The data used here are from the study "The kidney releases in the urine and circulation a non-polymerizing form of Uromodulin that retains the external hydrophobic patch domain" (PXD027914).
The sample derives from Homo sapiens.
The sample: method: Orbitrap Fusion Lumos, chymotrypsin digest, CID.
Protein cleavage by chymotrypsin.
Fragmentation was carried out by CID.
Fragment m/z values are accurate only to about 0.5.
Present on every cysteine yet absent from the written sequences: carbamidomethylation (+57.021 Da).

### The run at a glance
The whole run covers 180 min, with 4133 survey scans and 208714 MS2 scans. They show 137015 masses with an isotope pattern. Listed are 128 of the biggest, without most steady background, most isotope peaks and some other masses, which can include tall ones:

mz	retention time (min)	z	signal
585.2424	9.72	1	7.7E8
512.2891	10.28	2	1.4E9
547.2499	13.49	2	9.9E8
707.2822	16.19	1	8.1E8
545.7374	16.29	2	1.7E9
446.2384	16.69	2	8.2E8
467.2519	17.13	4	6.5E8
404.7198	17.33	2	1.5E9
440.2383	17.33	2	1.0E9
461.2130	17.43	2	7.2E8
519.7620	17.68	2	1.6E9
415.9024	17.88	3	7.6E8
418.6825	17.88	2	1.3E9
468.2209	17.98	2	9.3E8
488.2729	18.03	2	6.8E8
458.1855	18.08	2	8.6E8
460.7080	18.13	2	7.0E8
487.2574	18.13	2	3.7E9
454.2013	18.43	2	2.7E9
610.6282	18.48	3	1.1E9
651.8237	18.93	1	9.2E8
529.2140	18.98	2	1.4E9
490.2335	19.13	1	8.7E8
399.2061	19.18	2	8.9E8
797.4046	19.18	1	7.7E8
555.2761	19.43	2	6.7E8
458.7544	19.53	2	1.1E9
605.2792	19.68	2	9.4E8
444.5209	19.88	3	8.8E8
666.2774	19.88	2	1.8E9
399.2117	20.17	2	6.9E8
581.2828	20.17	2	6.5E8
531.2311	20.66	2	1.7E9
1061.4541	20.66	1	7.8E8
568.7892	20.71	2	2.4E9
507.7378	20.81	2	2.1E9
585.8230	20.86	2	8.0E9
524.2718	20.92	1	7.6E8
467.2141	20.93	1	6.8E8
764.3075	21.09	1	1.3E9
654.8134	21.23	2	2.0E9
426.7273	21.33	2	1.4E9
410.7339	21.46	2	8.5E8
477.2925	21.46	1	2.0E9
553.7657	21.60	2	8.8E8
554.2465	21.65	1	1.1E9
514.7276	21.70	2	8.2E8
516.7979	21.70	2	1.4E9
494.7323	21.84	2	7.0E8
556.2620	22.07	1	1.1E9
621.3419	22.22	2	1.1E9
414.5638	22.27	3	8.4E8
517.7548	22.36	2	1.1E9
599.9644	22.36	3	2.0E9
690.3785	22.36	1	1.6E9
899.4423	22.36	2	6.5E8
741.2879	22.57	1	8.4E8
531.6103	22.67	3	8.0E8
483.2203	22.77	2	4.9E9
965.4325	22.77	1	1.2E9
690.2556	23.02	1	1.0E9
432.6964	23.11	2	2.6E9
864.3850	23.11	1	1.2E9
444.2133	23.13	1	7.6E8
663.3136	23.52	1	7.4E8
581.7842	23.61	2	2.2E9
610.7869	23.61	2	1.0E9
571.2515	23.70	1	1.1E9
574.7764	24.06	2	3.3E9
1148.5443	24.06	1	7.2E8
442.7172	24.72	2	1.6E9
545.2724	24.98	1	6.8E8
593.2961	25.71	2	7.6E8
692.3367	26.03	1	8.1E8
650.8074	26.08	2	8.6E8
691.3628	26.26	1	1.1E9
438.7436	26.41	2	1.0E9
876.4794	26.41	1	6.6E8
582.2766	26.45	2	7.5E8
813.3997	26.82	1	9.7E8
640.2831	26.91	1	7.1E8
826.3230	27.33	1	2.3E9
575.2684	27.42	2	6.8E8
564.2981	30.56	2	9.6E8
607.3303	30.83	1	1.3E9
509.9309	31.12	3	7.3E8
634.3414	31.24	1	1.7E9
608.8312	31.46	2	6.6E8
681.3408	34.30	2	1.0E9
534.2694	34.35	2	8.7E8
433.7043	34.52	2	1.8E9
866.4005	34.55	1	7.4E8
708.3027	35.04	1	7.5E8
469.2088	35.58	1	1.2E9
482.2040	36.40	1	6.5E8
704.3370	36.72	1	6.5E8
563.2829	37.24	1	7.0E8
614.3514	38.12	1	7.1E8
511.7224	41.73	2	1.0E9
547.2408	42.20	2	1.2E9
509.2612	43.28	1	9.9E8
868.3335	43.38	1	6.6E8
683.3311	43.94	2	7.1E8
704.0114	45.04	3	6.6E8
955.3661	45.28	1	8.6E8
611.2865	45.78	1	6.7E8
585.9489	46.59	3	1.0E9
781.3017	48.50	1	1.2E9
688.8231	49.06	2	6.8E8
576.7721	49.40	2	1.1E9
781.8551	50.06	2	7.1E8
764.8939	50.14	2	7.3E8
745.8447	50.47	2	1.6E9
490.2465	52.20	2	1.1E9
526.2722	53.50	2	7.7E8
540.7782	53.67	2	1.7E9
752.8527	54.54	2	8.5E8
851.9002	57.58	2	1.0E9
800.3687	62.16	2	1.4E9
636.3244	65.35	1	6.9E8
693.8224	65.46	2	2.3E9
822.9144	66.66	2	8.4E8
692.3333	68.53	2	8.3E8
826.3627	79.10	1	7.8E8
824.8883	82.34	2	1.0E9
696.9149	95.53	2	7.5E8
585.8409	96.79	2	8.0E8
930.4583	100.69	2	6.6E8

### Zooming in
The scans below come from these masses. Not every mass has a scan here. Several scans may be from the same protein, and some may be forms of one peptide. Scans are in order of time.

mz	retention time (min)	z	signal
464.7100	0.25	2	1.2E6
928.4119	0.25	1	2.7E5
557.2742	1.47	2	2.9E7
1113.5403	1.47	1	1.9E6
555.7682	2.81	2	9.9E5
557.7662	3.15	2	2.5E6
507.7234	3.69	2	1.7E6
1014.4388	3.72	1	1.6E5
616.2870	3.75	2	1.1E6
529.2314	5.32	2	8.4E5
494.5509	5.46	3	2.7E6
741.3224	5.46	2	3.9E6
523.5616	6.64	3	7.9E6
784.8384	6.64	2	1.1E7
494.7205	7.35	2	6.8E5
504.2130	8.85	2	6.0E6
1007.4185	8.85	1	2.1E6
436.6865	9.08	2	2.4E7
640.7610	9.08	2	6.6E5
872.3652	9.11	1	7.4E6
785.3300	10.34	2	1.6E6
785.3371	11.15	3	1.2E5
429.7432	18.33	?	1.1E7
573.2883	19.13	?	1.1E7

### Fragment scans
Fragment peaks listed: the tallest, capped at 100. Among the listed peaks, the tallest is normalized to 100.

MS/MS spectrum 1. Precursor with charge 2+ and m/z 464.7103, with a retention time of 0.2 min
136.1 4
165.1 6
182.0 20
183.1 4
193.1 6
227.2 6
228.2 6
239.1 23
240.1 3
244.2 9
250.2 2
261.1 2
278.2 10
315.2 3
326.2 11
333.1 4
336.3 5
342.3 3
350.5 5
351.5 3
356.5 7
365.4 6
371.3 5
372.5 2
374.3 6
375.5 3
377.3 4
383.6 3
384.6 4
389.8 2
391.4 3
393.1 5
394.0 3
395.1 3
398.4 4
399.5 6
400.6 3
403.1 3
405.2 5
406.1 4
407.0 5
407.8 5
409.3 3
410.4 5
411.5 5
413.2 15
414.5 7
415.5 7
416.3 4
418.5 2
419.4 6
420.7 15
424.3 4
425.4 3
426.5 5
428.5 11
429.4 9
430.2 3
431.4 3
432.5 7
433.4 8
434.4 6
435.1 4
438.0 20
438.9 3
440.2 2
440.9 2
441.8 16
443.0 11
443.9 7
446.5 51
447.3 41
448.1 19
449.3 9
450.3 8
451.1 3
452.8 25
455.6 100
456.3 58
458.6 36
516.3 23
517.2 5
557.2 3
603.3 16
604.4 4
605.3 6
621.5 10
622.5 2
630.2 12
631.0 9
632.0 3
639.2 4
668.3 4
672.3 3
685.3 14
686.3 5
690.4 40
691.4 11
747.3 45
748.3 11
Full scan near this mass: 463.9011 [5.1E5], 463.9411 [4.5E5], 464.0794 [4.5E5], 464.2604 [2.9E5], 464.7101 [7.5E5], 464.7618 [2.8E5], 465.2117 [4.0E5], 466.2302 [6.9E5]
First choice: SRSGQSSGY [near certain]
Assigned peaks: 455.6 prec-H2O++, 747.3 b8+, 690.4 b7+, 516.3 b5+, 239.1 y2+, 182.0 y1+, 603.3 b6+, 413.2 y4+, 685.3 y7+, 748.3 b8+ isotope, 691.4 b7+ isotope, 326.2 y3+, 244.2 b2+, 227.2 b2-NH3+, 517.2 b5+ isotope, 686.3 y7+ isotope, 604.4 b6+ isotope, 668.3 y7-NH3+, 136.1 Y immonium, 672.3 b7-H2O+, 395.1 y4-H2O+

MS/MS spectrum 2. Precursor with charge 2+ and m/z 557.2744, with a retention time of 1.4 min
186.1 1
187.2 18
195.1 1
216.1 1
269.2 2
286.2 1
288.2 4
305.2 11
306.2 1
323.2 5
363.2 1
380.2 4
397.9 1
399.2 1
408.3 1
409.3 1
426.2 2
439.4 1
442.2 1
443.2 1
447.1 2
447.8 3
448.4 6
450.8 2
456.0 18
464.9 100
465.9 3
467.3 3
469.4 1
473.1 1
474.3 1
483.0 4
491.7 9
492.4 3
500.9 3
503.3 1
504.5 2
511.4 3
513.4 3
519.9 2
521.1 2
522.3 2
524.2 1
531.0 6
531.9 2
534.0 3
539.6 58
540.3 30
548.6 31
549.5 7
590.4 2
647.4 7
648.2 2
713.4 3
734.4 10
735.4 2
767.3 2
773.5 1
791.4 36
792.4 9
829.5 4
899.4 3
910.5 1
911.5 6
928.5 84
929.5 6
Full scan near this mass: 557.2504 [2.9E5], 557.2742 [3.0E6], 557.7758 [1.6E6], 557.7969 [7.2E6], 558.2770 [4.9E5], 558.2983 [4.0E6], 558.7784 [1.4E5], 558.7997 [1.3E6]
First choice: GQHGSGSRQSL [near certain]
Assigned peaks: 464.9 y9++, 928.5 y9+, 791.4 y8+, 548.6 prec-H2O++, 456.0 y9-H2O++, 305.2 b3-H2O+, 734.4 y7+, 792.4 y8+ isotope, 491.7 b10++, 647.4 y6+, 929.5 y9+ isotope, 911.5 y9-NH3+, 323.2 b3+, 380.2 b4+, 467.3 b5+, 735.4 y7+ isotope, 648.2 y6+ isotope

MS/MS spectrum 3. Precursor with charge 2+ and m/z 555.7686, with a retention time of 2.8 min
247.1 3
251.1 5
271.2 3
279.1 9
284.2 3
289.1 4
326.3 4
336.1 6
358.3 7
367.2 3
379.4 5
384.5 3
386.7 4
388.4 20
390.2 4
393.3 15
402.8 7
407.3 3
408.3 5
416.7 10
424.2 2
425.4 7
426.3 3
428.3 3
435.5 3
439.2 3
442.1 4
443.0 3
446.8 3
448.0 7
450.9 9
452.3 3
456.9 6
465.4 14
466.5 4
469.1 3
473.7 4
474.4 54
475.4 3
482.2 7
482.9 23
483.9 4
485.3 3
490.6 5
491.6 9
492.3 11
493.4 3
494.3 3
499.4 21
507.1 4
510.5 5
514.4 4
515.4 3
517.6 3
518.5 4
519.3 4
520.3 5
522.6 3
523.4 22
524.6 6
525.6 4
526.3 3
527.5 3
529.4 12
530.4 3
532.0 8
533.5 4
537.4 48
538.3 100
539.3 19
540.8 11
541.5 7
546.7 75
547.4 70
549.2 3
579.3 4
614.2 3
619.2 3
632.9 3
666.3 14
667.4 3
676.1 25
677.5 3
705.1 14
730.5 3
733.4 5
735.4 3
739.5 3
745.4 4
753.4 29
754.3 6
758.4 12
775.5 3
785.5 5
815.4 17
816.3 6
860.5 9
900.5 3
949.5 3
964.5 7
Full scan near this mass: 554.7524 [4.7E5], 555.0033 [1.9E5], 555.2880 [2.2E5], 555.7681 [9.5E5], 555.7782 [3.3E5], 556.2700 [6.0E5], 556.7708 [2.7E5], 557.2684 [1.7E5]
First choice: GSGRSSSRGPY [near certain]
Assigned peaks: 546.7 prec-H2O++, 474.4 y4-H2O+, 753.4 y7+, 388.4 b8++, 815.4 b9-NH3+, 465.4 b10++, 666.3 y6+, 758.4 b8-NH3+, 492.3 y4+, 416.7 b9++, 279.1 y2+, 358.3 b4+, 754.3 y7+ isotope, 336.1 y3+, 816.3 b9-NH3+ isotope, 579.3 y5+, 619.2 b7+, 475.4 y4-H2O+ isotope, 775.5 b8+, 493.4 y4+ isotope, 667.4 y6+ isotope, 735.4 y7-H2O+

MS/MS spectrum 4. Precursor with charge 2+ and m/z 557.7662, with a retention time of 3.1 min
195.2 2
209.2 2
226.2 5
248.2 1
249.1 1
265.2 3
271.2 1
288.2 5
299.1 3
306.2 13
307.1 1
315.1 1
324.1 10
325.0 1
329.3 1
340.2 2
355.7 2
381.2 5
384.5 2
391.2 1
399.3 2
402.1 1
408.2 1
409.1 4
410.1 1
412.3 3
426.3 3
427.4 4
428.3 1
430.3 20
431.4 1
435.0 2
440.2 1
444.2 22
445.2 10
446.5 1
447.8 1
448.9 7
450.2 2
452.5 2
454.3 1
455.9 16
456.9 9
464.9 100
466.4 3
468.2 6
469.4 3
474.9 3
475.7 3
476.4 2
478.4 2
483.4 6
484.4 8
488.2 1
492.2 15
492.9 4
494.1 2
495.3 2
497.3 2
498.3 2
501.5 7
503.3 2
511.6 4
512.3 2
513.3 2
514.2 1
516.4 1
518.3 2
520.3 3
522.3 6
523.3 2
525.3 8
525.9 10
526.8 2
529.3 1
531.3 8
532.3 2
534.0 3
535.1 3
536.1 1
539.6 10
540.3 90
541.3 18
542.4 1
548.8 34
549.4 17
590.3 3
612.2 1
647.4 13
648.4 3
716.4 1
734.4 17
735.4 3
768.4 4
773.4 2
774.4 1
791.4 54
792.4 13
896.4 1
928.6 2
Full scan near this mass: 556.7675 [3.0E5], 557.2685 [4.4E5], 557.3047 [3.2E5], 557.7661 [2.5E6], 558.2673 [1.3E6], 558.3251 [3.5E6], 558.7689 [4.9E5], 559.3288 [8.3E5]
Compared with scan 2, this peptide measures about 0.98 Da heavier. Shared peaks include scan 2's b10++, y6+, y7+, y8+, y9+ and y9++.
First choice: GQ[+0.9840]HGSGSRQSL [near certain]
Assigned peaks: 464.9 y9++, 791.4 y8+, 548.8 prec-H2O++, 734.4 y7+, 455.9 y9-H2O++, 492.2 b10++, 306.2 b3-H2O+, 647.4 y6+, 792.4 y8+ isotope, 324.1 b3+, 525.3 b6+, 468.2 b5+, 381.2 b4+, 768.4 b8+, 735.4 y7+ isotope, 648.4 y6+ isotope, 590.3 y5+, 503.3 y4+, 450.2 b5-H2O+, 928.6 y9+, 773.4 y8-H2O+

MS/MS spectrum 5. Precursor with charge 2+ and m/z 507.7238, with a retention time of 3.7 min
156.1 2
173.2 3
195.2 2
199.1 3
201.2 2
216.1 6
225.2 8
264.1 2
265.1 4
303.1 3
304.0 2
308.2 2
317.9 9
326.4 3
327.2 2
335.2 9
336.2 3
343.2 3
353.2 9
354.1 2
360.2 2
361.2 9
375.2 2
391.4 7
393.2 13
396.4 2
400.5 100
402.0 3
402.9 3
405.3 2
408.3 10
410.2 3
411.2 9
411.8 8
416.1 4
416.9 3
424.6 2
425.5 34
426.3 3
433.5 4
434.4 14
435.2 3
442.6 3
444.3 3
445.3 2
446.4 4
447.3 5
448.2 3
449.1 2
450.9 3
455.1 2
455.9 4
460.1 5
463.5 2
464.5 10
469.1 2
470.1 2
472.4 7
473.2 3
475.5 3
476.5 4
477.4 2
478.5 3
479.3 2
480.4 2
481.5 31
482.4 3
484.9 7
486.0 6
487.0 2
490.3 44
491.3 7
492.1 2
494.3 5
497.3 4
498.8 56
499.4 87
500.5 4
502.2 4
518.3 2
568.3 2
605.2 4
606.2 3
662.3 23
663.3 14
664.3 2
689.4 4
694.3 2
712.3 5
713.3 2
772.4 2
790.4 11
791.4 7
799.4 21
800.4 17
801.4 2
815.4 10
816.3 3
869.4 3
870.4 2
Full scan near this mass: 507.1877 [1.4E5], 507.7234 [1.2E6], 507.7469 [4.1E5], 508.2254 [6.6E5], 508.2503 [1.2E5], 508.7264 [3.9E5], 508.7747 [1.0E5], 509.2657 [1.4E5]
First choice: SQHGSASGHF [near certain]
Assigned peaks: 400.5 y8++, 498.8 prec-H2O++, 425.5 b9++, 662.3 y7+, 799.4 y8+, 393.2 b4-NH3+, 464.5 y9++, 353.2 b3+, 335.2 b3-H2O+, 216.1 b2+, 447.3 y4+, 712.3 b8+, 605.2 y6+, 497.3 b5+, 410.2 b4+, 199.1 b2-NH3+, 354.1 b3+ isotope, 713.3 b8+ isotope, 568.3 b6+, 518.3 y5+

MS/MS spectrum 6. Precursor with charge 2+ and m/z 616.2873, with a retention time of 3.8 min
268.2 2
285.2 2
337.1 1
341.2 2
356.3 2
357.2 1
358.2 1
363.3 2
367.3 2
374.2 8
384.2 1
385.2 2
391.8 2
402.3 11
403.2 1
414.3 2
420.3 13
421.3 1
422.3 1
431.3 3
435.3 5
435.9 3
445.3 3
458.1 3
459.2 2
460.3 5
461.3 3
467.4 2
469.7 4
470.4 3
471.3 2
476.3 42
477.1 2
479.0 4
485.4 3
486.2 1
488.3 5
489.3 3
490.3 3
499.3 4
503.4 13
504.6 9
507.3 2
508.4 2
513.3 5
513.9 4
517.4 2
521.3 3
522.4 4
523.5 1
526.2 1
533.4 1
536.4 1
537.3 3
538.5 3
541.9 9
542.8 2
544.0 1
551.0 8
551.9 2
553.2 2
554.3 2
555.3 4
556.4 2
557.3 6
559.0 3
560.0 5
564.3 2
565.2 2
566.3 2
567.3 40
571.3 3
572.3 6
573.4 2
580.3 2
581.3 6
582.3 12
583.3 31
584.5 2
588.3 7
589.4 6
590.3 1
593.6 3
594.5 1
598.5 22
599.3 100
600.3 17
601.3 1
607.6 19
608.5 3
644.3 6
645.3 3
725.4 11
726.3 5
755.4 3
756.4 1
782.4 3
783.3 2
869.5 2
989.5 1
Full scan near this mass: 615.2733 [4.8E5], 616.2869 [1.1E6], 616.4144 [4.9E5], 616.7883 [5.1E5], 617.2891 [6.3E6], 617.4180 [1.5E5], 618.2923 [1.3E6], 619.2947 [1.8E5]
First choice: SRSEQHGSSSGL [near certain]
Assigned peaks: 607.6 prec-H2O++, 725.4 b6+, 541.9 b11-H2O++, 551.0 b11++, 588.3 b5+, 644.3 y7+, 460.3 b4+, 726.3 b6+ isotope, 782.4 b7+, 571.3 b5-NH3+, 645.3 y7+ isotope, 755.4 y8-NH3+, 507.3 y6+, 869.5 b8+, 756.4 y8-NH3+ isotope

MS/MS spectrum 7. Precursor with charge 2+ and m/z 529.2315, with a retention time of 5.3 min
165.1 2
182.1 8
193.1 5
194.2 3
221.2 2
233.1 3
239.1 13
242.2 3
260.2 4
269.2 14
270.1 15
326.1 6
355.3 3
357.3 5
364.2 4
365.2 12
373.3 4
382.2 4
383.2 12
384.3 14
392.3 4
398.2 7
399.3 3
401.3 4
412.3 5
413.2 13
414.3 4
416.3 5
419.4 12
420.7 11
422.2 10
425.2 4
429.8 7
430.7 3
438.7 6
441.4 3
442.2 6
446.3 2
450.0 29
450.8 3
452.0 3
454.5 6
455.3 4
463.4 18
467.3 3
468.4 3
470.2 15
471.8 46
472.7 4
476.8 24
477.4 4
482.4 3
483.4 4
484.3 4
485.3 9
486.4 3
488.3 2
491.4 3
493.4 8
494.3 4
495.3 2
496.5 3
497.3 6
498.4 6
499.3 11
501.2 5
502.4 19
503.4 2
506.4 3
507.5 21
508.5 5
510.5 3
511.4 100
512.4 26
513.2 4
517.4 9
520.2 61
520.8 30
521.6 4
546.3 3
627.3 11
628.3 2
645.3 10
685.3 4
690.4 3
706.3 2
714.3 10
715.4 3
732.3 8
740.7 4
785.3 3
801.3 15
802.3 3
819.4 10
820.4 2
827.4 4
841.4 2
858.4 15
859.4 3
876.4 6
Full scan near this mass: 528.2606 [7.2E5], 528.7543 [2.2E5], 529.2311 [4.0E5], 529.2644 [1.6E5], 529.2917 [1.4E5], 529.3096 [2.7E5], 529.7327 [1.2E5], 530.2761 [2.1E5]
Against scan 1, this peptide measures about 129.04 Da heavier. The peaks in common include scan 1's y1+, y2+, y3+, y4+ and y7+. Shifted by that mass: that scan's b2+ to 373.3 (b3+ here), b5+ to 645.3 (b6+ here), b6+ to 732.3 (b7+ here), b7+ to 819.4 (b8+ here), b8+ to 876.4 (b9+ here).
First choice: ESRSGQSSGY [near certain]
Assigned peaks: 520.2 prec-H2O++, 801.3 b8-H2O+, 858.4 b9-H2O+, 413.2 y4+, 239.1 y2+, 627.3 b6-H2O+, 499.3 b5-H2O+, 714.3 b7-H2O+, 819.4 b8+, 645.3 b6+, 517.4 b5+, 732.3 b7+, 182.1 y1+, 876.4 b9+, 326.1 y3+, 442.2 b4-H2O+, 414.3 y4+ isotope, 685.3 y7+, 373.3 b3+, 355.3 b3-H2O+, 820.4 b8+ isotope, 841.4 y8+

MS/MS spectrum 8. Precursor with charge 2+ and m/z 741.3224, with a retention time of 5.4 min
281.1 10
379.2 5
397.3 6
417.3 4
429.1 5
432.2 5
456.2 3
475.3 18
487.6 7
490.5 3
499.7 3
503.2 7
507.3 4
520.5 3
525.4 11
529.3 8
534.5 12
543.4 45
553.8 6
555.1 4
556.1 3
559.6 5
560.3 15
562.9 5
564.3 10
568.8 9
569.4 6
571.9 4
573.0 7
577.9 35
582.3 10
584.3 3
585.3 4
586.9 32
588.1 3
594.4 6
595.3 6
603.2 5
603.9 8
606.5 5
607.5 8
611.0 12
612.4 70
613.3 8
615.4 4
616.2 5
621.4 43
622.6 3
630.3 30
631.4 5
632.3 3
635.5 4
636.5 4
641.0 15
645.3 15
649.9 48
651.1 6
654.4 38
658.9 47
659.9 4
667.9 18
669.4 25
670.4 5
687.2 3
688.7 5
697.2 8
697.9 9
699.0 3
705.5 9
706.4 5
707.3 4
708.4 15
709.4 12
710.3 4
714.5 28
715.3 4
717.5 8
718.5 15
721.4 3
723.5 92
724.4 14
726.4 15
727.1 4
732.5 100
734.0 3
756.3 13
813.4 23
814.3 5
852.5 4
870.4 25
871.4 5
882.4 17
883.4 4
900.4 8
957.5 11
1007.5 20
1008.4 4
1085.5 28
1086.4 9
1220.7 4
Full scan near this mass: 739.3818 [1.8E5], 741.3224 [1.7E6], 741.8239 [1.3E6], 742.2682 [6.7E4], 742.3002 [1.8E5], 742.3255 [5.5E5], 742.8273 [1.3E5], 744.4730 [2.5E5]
First choice: SSSGRHGSGSGQSSGF [near certain]
Assigned peaks: 732.5 prec-H2O++, 612.4 b6+, 658.9 b15++, 543.4 b12++, 654.4 y14++, 586.9 b13++, 630.3 b14++, 1085.5 b12+, 669.4 y7+ or b7+, 870.4 y10+, 813.4 y9+ or b9+, 1007.5 y11+, 475.3 b5+, 882.4 b10-H2O+, 708.4 y8-H2O+, 726.4 y8+, 756.3 b8+, 611.0 y13++, 957.5 b11+, 525.4 y5+, 582.3 y6+, 564.3 y6-H2O+, 697.9 y15++, 1086.4 b12+ isotope, 900.4 b10+, 613.3 b6+ isotope, 594.4 b6-H2O+, 397.3 y4+, 379.2 y4-H2O+, 871.4 y10+ isotope, 1008.4 y11+ isotope, 852.5 y10-H2O+, 507.3 y5-H2O+, 1220.7 y13+, 584.3 a6+

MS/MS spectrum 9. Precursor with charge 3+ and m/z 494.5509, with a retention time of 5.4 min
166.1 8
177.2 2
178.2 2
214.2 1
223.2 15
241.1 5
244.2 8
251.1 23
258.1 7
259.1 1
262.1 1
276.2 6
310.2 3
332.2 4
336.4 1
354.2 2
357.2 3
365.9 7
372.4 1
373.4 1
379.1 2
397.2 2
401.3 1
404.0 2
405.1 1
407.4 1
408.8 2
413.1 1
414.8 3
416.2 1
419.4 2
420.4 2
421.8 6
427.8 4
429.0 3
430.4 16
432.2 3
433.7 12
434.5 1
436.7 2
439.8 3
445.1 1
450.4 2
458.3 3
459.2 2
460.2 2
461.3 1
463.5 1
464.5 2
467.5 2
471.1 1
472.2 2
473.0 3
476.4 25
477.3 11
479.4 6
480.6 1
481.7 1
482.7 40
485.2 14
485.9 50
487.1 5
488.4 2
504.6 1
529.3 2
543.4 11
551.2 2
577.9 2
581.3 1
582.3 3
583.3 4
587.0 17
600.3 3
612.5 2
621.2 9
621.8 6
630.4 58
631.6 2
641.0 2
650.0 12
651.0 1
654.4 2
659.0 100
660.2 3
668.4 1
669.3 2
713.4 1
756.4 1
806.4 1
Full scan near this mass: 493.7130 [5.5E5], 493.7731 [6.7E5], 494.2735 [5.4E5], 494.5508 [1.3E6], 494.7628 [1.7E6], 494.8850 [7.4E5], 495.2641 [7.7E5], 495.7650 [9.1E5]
Same neutral mass as scan 8, at another charge and at about the same time. Shared peaks include scan 8's b12++, b13++, b14++, b15++ and y4+.
First choice: SSSGRHGSGSGQSSGF [near certain]
Assigned peaks: 659.0 b15++, 630.4 b14++, 587.0 b13++, 223.2 y2+, 650.0 b15-H2O++, 543.4 b12++, 621.2 b14-H2O++, 166.1 y1+, 244.2 b3-H2O+, 479.4 b11++, 458.3 b5-NH3+, 310.2 y3+, 397.2 y4+

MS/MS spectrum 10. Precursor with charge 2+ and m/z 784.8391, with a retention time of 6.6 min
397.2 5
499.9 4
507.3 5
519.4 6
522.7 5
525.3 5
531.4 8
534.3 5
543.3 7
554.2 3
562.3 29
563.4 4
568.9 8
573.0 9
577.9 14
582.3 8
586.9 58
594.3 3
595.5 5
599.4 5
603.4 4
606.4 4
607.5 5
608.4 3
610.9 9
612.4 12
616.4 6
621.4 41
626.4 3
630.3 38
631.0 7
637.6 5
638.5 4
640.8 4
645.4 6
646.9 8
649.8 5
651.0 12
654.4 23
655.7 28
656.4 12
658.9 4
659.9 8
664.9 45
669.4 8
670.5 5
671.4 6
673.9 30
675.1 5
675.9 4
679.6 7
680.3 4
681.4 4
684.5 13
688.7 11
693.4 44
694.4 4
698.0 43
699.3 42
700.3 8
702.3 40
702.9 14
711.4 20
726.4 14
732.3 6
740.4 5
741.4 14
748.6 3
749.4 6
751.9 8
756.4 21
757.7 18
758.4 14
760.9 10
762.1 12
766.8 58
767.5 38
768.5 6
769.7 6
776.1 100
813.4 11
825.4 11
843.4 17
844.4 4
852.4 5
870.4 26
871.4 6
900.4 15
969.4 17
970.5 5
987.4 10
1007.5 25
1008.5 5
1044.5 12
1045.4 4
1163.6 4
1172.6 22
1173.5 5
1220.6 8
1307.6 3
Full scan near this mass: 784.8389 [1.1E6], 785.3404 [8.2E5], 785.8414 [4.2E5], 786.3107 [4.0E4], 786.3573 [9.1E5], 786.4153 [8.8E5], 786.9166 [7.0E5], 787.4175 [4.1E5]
Relative to scan 9, this peptide measures about 87.03 Da heavier. Recurring here: that scan's y4+. Moved by the same mass, divided by the ion's charge: that scan's b12++ to 586.9 (b13++ here), b13++ to 630.3 (b14++ here), b14++ to 673.9 (b15++ here), b15++ to 702.3 (b16++ here).
First choice: SSSSGRHGSGSGQSSGF [near certain]
Assigned peaks: 776.1 prec-H2O++, 586.9 b13++, 698.0 y15++, 699.3 b7+, 702.3 b16++, 630.3 b14++, 673.9 b15++, 562.3 b6+, 870.4 y10+, 1007.5 y11+, 654.4 y14++, 1172.6 b13+, 756.4 b8+, 969.4 b11-H2O+, 843.4 b9+, 900.4 b10+, 726.4 y8+, 741.4 y16++, 1044.5 b12+, 825.4 b9-H2O+, 813.4 y9+, 987.4 b11+, 610.9 y13++, 669.4 y7+, 582.3 y6+, 700.3 b7+ isotope, 1220.6 y13+, 671.4 a7+, 871.4 y10+ isotope, 534.3 a6+, 1173.5 b13+ isotope, 397.2 y4+, 525.3 y5+, 852.4 y10-H2O+, 1008.5 y11+ isotope, 507.3 y5-H2O+, 681.4 b7-H2O+, 1163.6 y12+, 563.4 b6+ isotope, 844.4 b9+ isotope, 1045.4 b12+ isotope, 1307.6 y14+

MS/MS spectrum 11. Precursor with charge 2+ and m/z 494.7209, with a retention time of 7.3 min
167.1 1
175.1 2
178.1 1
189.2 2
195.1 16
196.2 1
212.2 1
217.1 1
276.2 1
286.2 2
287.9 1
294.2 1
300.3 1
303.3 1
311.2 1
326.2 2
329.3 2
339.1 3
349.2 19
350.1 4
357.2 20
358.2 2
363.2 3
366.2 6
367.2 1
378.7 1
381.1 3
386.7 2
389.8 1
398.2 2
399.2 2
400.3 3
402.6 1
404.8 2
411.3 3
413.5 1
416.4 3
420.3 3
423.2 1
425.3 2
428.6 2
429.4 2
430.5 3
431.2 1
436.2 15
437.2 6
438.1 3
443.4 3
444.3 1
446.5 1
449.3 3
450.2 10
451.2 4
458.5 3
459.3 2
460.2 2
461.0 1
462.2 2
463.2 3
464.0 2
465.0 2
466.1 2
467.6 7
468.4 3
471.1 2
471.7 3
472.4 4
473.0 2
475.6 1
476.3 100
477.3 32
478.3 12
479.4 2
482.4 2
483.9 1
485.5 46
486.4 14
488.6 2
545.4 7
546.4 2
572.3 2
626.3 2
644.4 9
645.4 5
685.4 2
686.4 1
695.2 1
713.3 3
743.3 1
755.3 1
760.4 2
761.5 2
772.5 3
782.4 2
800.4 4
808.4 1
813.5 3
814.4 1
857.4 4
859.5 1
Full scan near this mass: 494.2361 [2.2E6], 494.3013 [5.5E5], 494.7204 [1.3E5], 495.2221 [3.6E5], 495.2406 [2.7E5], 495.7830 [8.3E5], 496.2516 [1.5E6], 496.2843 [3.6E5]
First choice: SEQHGSSSGL [near certain]
Assigned peaks: 485.5 prec-H2O++, 357.2 b7++, 450.2 y5+, 644.4 y7+, 645.4 y7+ isotope, 857.4 b9+, 800.4 b8+, 363.2 y4+, 713.3 b7+, 772.5 y8+, 482.4 b4+

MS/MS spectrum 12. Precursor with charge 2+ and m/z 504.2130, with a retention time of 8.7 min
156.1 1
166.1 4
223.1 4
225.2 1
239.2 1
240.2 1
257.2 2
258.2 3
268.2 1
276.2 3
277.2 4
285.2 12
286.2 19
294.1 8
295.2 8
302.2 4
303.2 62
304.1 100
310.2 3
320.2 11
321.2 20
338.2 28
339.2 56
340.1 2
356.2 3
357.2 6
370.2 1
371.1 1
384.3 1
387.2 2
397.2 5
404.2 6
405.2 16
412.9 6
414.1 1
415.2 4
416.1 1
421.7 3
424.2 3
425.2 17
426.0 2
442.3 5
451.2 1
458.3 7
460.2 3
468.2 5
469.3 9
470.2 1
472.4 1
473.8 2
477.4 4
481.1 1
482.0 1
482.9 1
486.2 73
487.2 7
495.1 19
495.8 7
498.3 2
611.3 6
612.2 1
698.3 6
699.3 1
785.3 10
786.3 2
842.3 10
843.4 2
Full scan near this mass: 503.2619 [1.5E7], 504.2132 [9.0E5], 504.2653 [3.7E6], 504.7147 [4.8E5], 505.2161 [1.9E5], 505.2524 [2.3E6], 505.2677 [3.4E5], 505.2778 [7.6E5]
Relative to scan 9, this peptide measures about 474.22 Da lighter. The peaks in common include scan 9's y1+, y2+, y3+ and y4+.
First choice: HGSGSGQSSGF [near certain]
Assigned peaks: 339.2 b4+, 321.2 b4-H2O+, 495.1 prec-H2O++, 785.3 b9+, 842.3 b10+, 611.3 b7+, 698.3 b8+, 397.2 y4+, 223.1 y2+, 166.1 y1+, 310.2 y3+, 843.4 b10+ isotope, 786.3 b9+ isotope, 699.3 b8+ isotope, 612.2 b7+ isotope

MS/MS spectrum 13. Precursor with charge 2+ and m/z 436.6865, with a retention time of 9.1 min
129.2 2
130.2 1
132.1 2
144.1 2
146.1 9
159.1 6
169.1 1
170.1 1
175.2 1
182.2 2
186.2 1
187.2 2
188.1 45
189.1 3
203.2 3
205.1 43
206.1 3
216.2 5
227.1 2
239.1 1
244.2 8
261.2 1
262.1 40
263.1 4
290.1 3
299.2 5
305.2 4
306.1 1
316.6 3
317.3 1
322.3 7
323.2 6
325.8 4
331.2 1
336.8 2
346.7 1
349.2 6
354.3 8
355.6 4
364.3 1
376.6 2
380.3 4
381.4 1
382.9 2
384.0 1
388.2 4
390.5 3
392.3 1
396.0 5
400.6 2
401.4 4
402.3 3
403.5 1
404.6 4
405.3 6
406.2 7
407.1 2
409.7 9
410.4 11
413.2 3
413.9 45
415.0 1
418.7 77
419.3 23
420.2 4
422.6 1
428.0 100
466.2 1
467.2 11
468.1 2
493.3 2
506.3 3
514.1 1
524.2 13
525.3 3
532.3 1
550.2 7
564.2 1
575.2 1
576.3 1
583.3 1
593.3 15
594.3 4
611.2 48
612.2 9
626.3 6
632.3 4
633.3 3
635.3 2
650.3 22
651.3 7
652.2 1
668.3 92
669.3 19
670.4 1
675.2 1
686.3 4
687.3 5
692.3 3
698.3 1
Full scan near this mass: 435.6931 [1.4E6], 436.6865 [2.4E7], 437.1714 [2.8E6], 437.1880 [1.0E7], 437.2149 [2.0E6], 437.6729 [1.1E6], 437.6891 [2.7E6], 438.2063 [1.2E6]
First choice: GQHGSGSGW [near certain]
Assigned peaks: 428.0 prec-H2O++, 668.3 b8+, 611.2 b7+, 205.1 y1+, 262.1 y2+, 650.3 b8-H2O+, 593.3 b7-H2O+, 524.2 b6+, 467.2 b5+, 612.2 b7+ isotope, 244.2 y2-H2O+, 406.2 y4+, 550.2 y6+, 349.2 y3+, 159.1 W immonium, 687.3 y7+, 305.2 b3-H2O+, 380.3 b4+, 388.2 y4-H2O+, 525.3 b6+ isotope, 506.3 b6-H2O+, 493.3 y5+, 468.1 b5+ isotope, 407.1 y4+ isotope, 381.4 b4+ isotope

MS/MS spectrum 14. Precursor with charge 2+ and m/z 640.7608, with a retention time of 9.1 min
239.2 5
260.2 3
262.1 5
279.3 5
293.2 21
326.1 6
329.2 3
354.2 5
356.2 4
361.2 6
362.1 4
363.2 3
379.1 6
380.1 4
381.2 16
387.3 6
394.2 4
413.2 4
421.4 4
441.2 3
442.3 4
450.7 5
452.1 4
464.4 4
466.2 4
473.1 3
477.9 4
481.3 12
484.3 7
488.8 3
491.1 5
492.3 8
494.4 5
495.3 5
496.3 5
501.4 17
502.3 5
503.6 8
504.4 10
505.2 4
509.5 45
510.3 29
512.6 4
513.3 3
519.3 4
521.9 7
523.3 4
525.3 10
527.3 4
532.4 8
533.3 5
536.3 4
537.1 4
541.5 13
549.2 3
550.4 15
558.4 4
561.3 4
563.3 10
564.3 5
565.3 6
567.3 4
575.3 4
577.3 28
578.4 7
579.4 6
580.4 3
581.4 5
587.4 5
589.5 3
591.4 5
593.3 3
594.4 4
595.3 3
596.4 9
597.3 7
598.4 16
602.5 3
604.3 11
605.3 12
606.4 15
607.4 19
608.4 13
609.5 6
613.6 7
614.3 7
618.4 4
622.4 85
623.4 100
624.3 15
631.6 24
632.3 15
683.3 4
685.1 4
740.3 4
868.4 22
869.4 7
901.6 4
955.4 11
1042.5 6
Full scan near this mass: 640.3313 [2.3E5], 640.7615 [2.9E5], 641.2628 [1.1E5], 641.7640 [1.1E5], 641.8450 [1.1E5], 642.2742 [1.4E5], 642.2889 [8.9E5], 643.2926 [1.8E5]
First choice: GQHESGSGQSSGY [near certain]
Assigned peaks: 868.4 b9+, 598.4 y6+, 550.4 b12++, 541.5 y5+ or b12-H2O++, 955.4 b10+, 596.4 b6+, 869.4 b9+ isotope, 1042.5 b11+, 326.1 y3+, 239.2 y2+, 523.3 y5-H2O+, 413.2 y4+, 683.3 b7+, 740.3 b8+

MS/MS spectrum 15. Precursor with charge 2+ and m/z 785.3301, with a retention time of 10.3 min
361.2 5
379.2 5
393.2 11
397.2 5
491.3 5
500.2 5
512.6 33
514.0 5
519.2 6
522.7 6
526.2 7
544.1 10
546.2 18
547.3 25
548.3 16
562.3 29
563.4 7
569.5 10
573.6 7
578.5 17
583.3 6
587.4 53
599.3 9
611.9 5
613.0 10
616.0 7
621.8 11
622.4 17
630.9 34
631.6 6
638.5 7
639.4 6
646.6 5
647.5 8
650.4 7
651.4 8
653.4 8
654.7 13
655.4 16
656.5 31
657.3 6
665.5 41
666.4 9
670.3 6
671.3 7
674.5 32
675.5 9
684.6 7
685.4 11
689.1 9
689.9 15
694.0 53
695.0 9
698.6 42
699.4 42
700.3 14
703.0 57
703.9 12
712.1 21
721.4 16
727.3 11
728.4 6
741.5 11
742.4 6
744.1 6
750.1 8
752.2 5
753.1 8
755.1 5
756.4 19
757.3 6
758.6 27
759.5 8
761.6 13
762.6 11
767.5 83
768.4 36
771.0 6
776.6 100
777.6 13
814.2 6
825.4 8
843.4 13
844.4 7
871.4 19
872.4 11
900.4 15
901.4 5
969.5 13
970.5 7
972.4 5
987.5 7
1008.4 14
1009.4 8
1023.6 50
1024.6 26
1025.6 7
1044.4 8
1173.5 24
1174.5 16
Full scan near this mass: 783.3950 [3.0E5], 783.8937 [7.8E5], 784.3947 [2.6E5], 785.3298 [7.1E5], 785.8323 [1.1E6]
Relative to scan 10, this peptide measures about 0.98 Da heavier. Shared peaks include scan 10's b6+, b8+, b9+, b10+, b11+, b12+, b13++ and y4+.
First choice: SSSSGRHGSGSGQ[+0.9840]SSGF [near certain]
Assigned peaks: 776.6 prec-H2O++, 703.0 b16++, 587.4 b13++, 698.6 y15++, 630.9 b14++, 674.5 b15++, 562.3 b6+, 1173.5 b13+, 756.4 b8+, 871.4 y10+, 1174.5 b13+ isotope, 900.4 b10+, 1008.4 y11+, 969.5 b11-H2O+, 843.4 b9+, 872.4 y10+ isotope, 727.3 y8+, 825.4 b9-H2O+, 1009.4 y11+ isotope, 1044.4 b12+, 987.5 b11+, 563.4 b6+ isotope, 526.2 y5+, 671.3 a7+, 844.4 b9+ isotope, 670.3 y7+, 757.3 b8+ isotope, 583.3 y6+, 397.2 y4+, 379.2 y4-H2O+, 901.4 b10+ isotope

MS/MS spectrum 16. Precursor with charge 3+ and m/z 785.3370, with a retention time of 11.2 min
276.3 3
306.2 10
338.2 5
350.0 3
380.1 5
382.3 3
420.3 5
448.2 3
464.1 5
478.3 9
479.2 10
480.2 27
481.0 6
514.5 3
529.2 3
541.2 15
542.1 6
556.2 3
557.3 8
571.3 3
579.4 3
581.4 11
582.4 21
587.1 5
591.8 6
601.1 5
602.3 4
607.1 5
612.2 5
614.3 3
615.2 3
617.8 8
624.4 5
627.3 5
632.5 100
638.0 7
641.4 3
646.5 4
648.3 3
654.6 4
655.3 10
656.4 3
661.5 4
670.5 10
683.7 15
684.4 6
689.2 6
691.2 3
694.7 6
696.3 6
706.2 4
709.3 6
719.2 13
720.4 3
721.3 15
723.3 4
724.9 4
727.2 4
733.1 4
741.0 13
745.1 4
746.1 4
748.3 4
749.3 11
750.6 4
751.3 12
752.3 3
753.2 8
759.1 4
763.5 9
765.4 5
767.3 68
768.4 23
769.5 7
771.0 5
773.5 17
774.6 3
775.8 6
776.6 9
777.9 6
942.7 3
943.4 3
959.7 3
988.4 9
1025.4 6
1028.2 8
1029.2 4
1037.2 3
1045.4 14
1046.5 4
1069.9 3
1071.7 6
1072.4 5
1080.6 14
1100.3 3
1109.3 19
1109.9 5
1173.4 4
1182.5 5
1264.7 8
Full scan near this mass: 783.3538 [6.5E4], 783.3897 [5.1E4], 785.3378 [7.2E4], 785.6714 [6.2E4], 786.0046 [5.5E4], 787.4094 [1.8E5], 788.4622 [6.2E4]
First choice: HGSTSGQASSSGQHGSSSRQSSSY [near certain]
Assigned peaks: 1109.3 y23++, 683.7 b15++, 1080.6 y22++, 1045.4 y10+, 655.3 b7+ or b14++, 988.4 y9+, 1182.5 y11+, 1046.5 y10+ isotope, 571.3 y5+

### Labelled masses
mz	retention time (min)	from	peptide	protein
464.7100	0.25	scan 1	SRSGQSSGY	HRNR, a contaminant
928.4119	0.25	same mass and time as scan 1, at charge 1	SRSGQSSGY	HRNR, a contaminant
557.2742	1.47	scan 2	GQHGSGSRQSL	HRNR, a contaminant
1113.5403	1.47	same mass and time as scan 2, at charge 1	GQHGSGSRQSL	HRNR, a contaminant
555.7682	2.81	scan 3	GSGRSSSRGPY	HRNR, a contaminant
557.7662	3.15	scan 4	GQ[+0.9840]HGSGSRQSL	HRNR, a contaminant
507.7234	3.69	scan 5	SQHGSASGHF	HRNR, a contaminant
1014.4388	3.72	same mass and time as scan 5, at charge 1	SQHGSASGHF	HRNR, a contaminant
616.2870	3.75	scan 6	SRSEQHGSSSGL	HRNR, a contaminant
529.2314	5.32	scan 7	ESRSGQSSGY	HRNR, a contaminant
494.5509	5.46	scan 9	SSSGRHGSGSGQSSGF	HRNR, a contaminant
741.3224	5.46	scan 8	SSSGRHGSGSGQSSGF	HRNR, a contaminant
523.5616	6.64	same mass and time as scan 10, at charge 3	SSSSGRHGSGSGQSSGF	HRNR, a contaminant
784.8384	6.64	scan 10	SSSSGRHGSGSGQSSGF	HRNR, a contaminant
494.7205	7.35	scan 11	SEQHGSSSGL	HRNR, a contaminant
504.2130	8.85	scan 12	HGSGSGQSSGF	HRNR (or a close relative), a contaminant
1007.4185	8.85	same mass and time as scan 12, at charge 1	HGSGSGQSSGF	HRNR (or a close relative), a contaminant
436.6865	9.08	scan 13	GQHGSGSGW	HRNR, a contaminant
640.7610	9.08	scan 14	GQHESGSGQSSGY	HRNR, a contaminant
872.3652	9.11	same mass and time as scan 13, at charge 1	GQHGSGSGW	HRNR, a contaminant
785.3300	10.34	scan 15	SSSSGRHGSGSGQ[+0.9840]SSGF	HRNR, a contaminant
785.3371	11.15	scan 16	HGSTSGQASSSGQHGSSSRQSSSY	HRNR, a contaminant
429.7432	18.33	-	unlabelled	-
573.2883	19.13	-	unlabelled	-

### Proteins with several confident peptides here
- Scans 1, 2, 3, 4, 5, 6, 7, 8, 9, 10, 11, 12, 13, 14, 15 and 16: 13 peptides of Hornerin (HRNR, Q86YZ3), a common contaminant. These scans cover residues 221-231, 284-294, 349-361, 377-400, 564-574, 588-597, 676-684, 737-748, 829-838 and 916-932 of its 2850 residues. 1 of the peptides could also come from a close relative.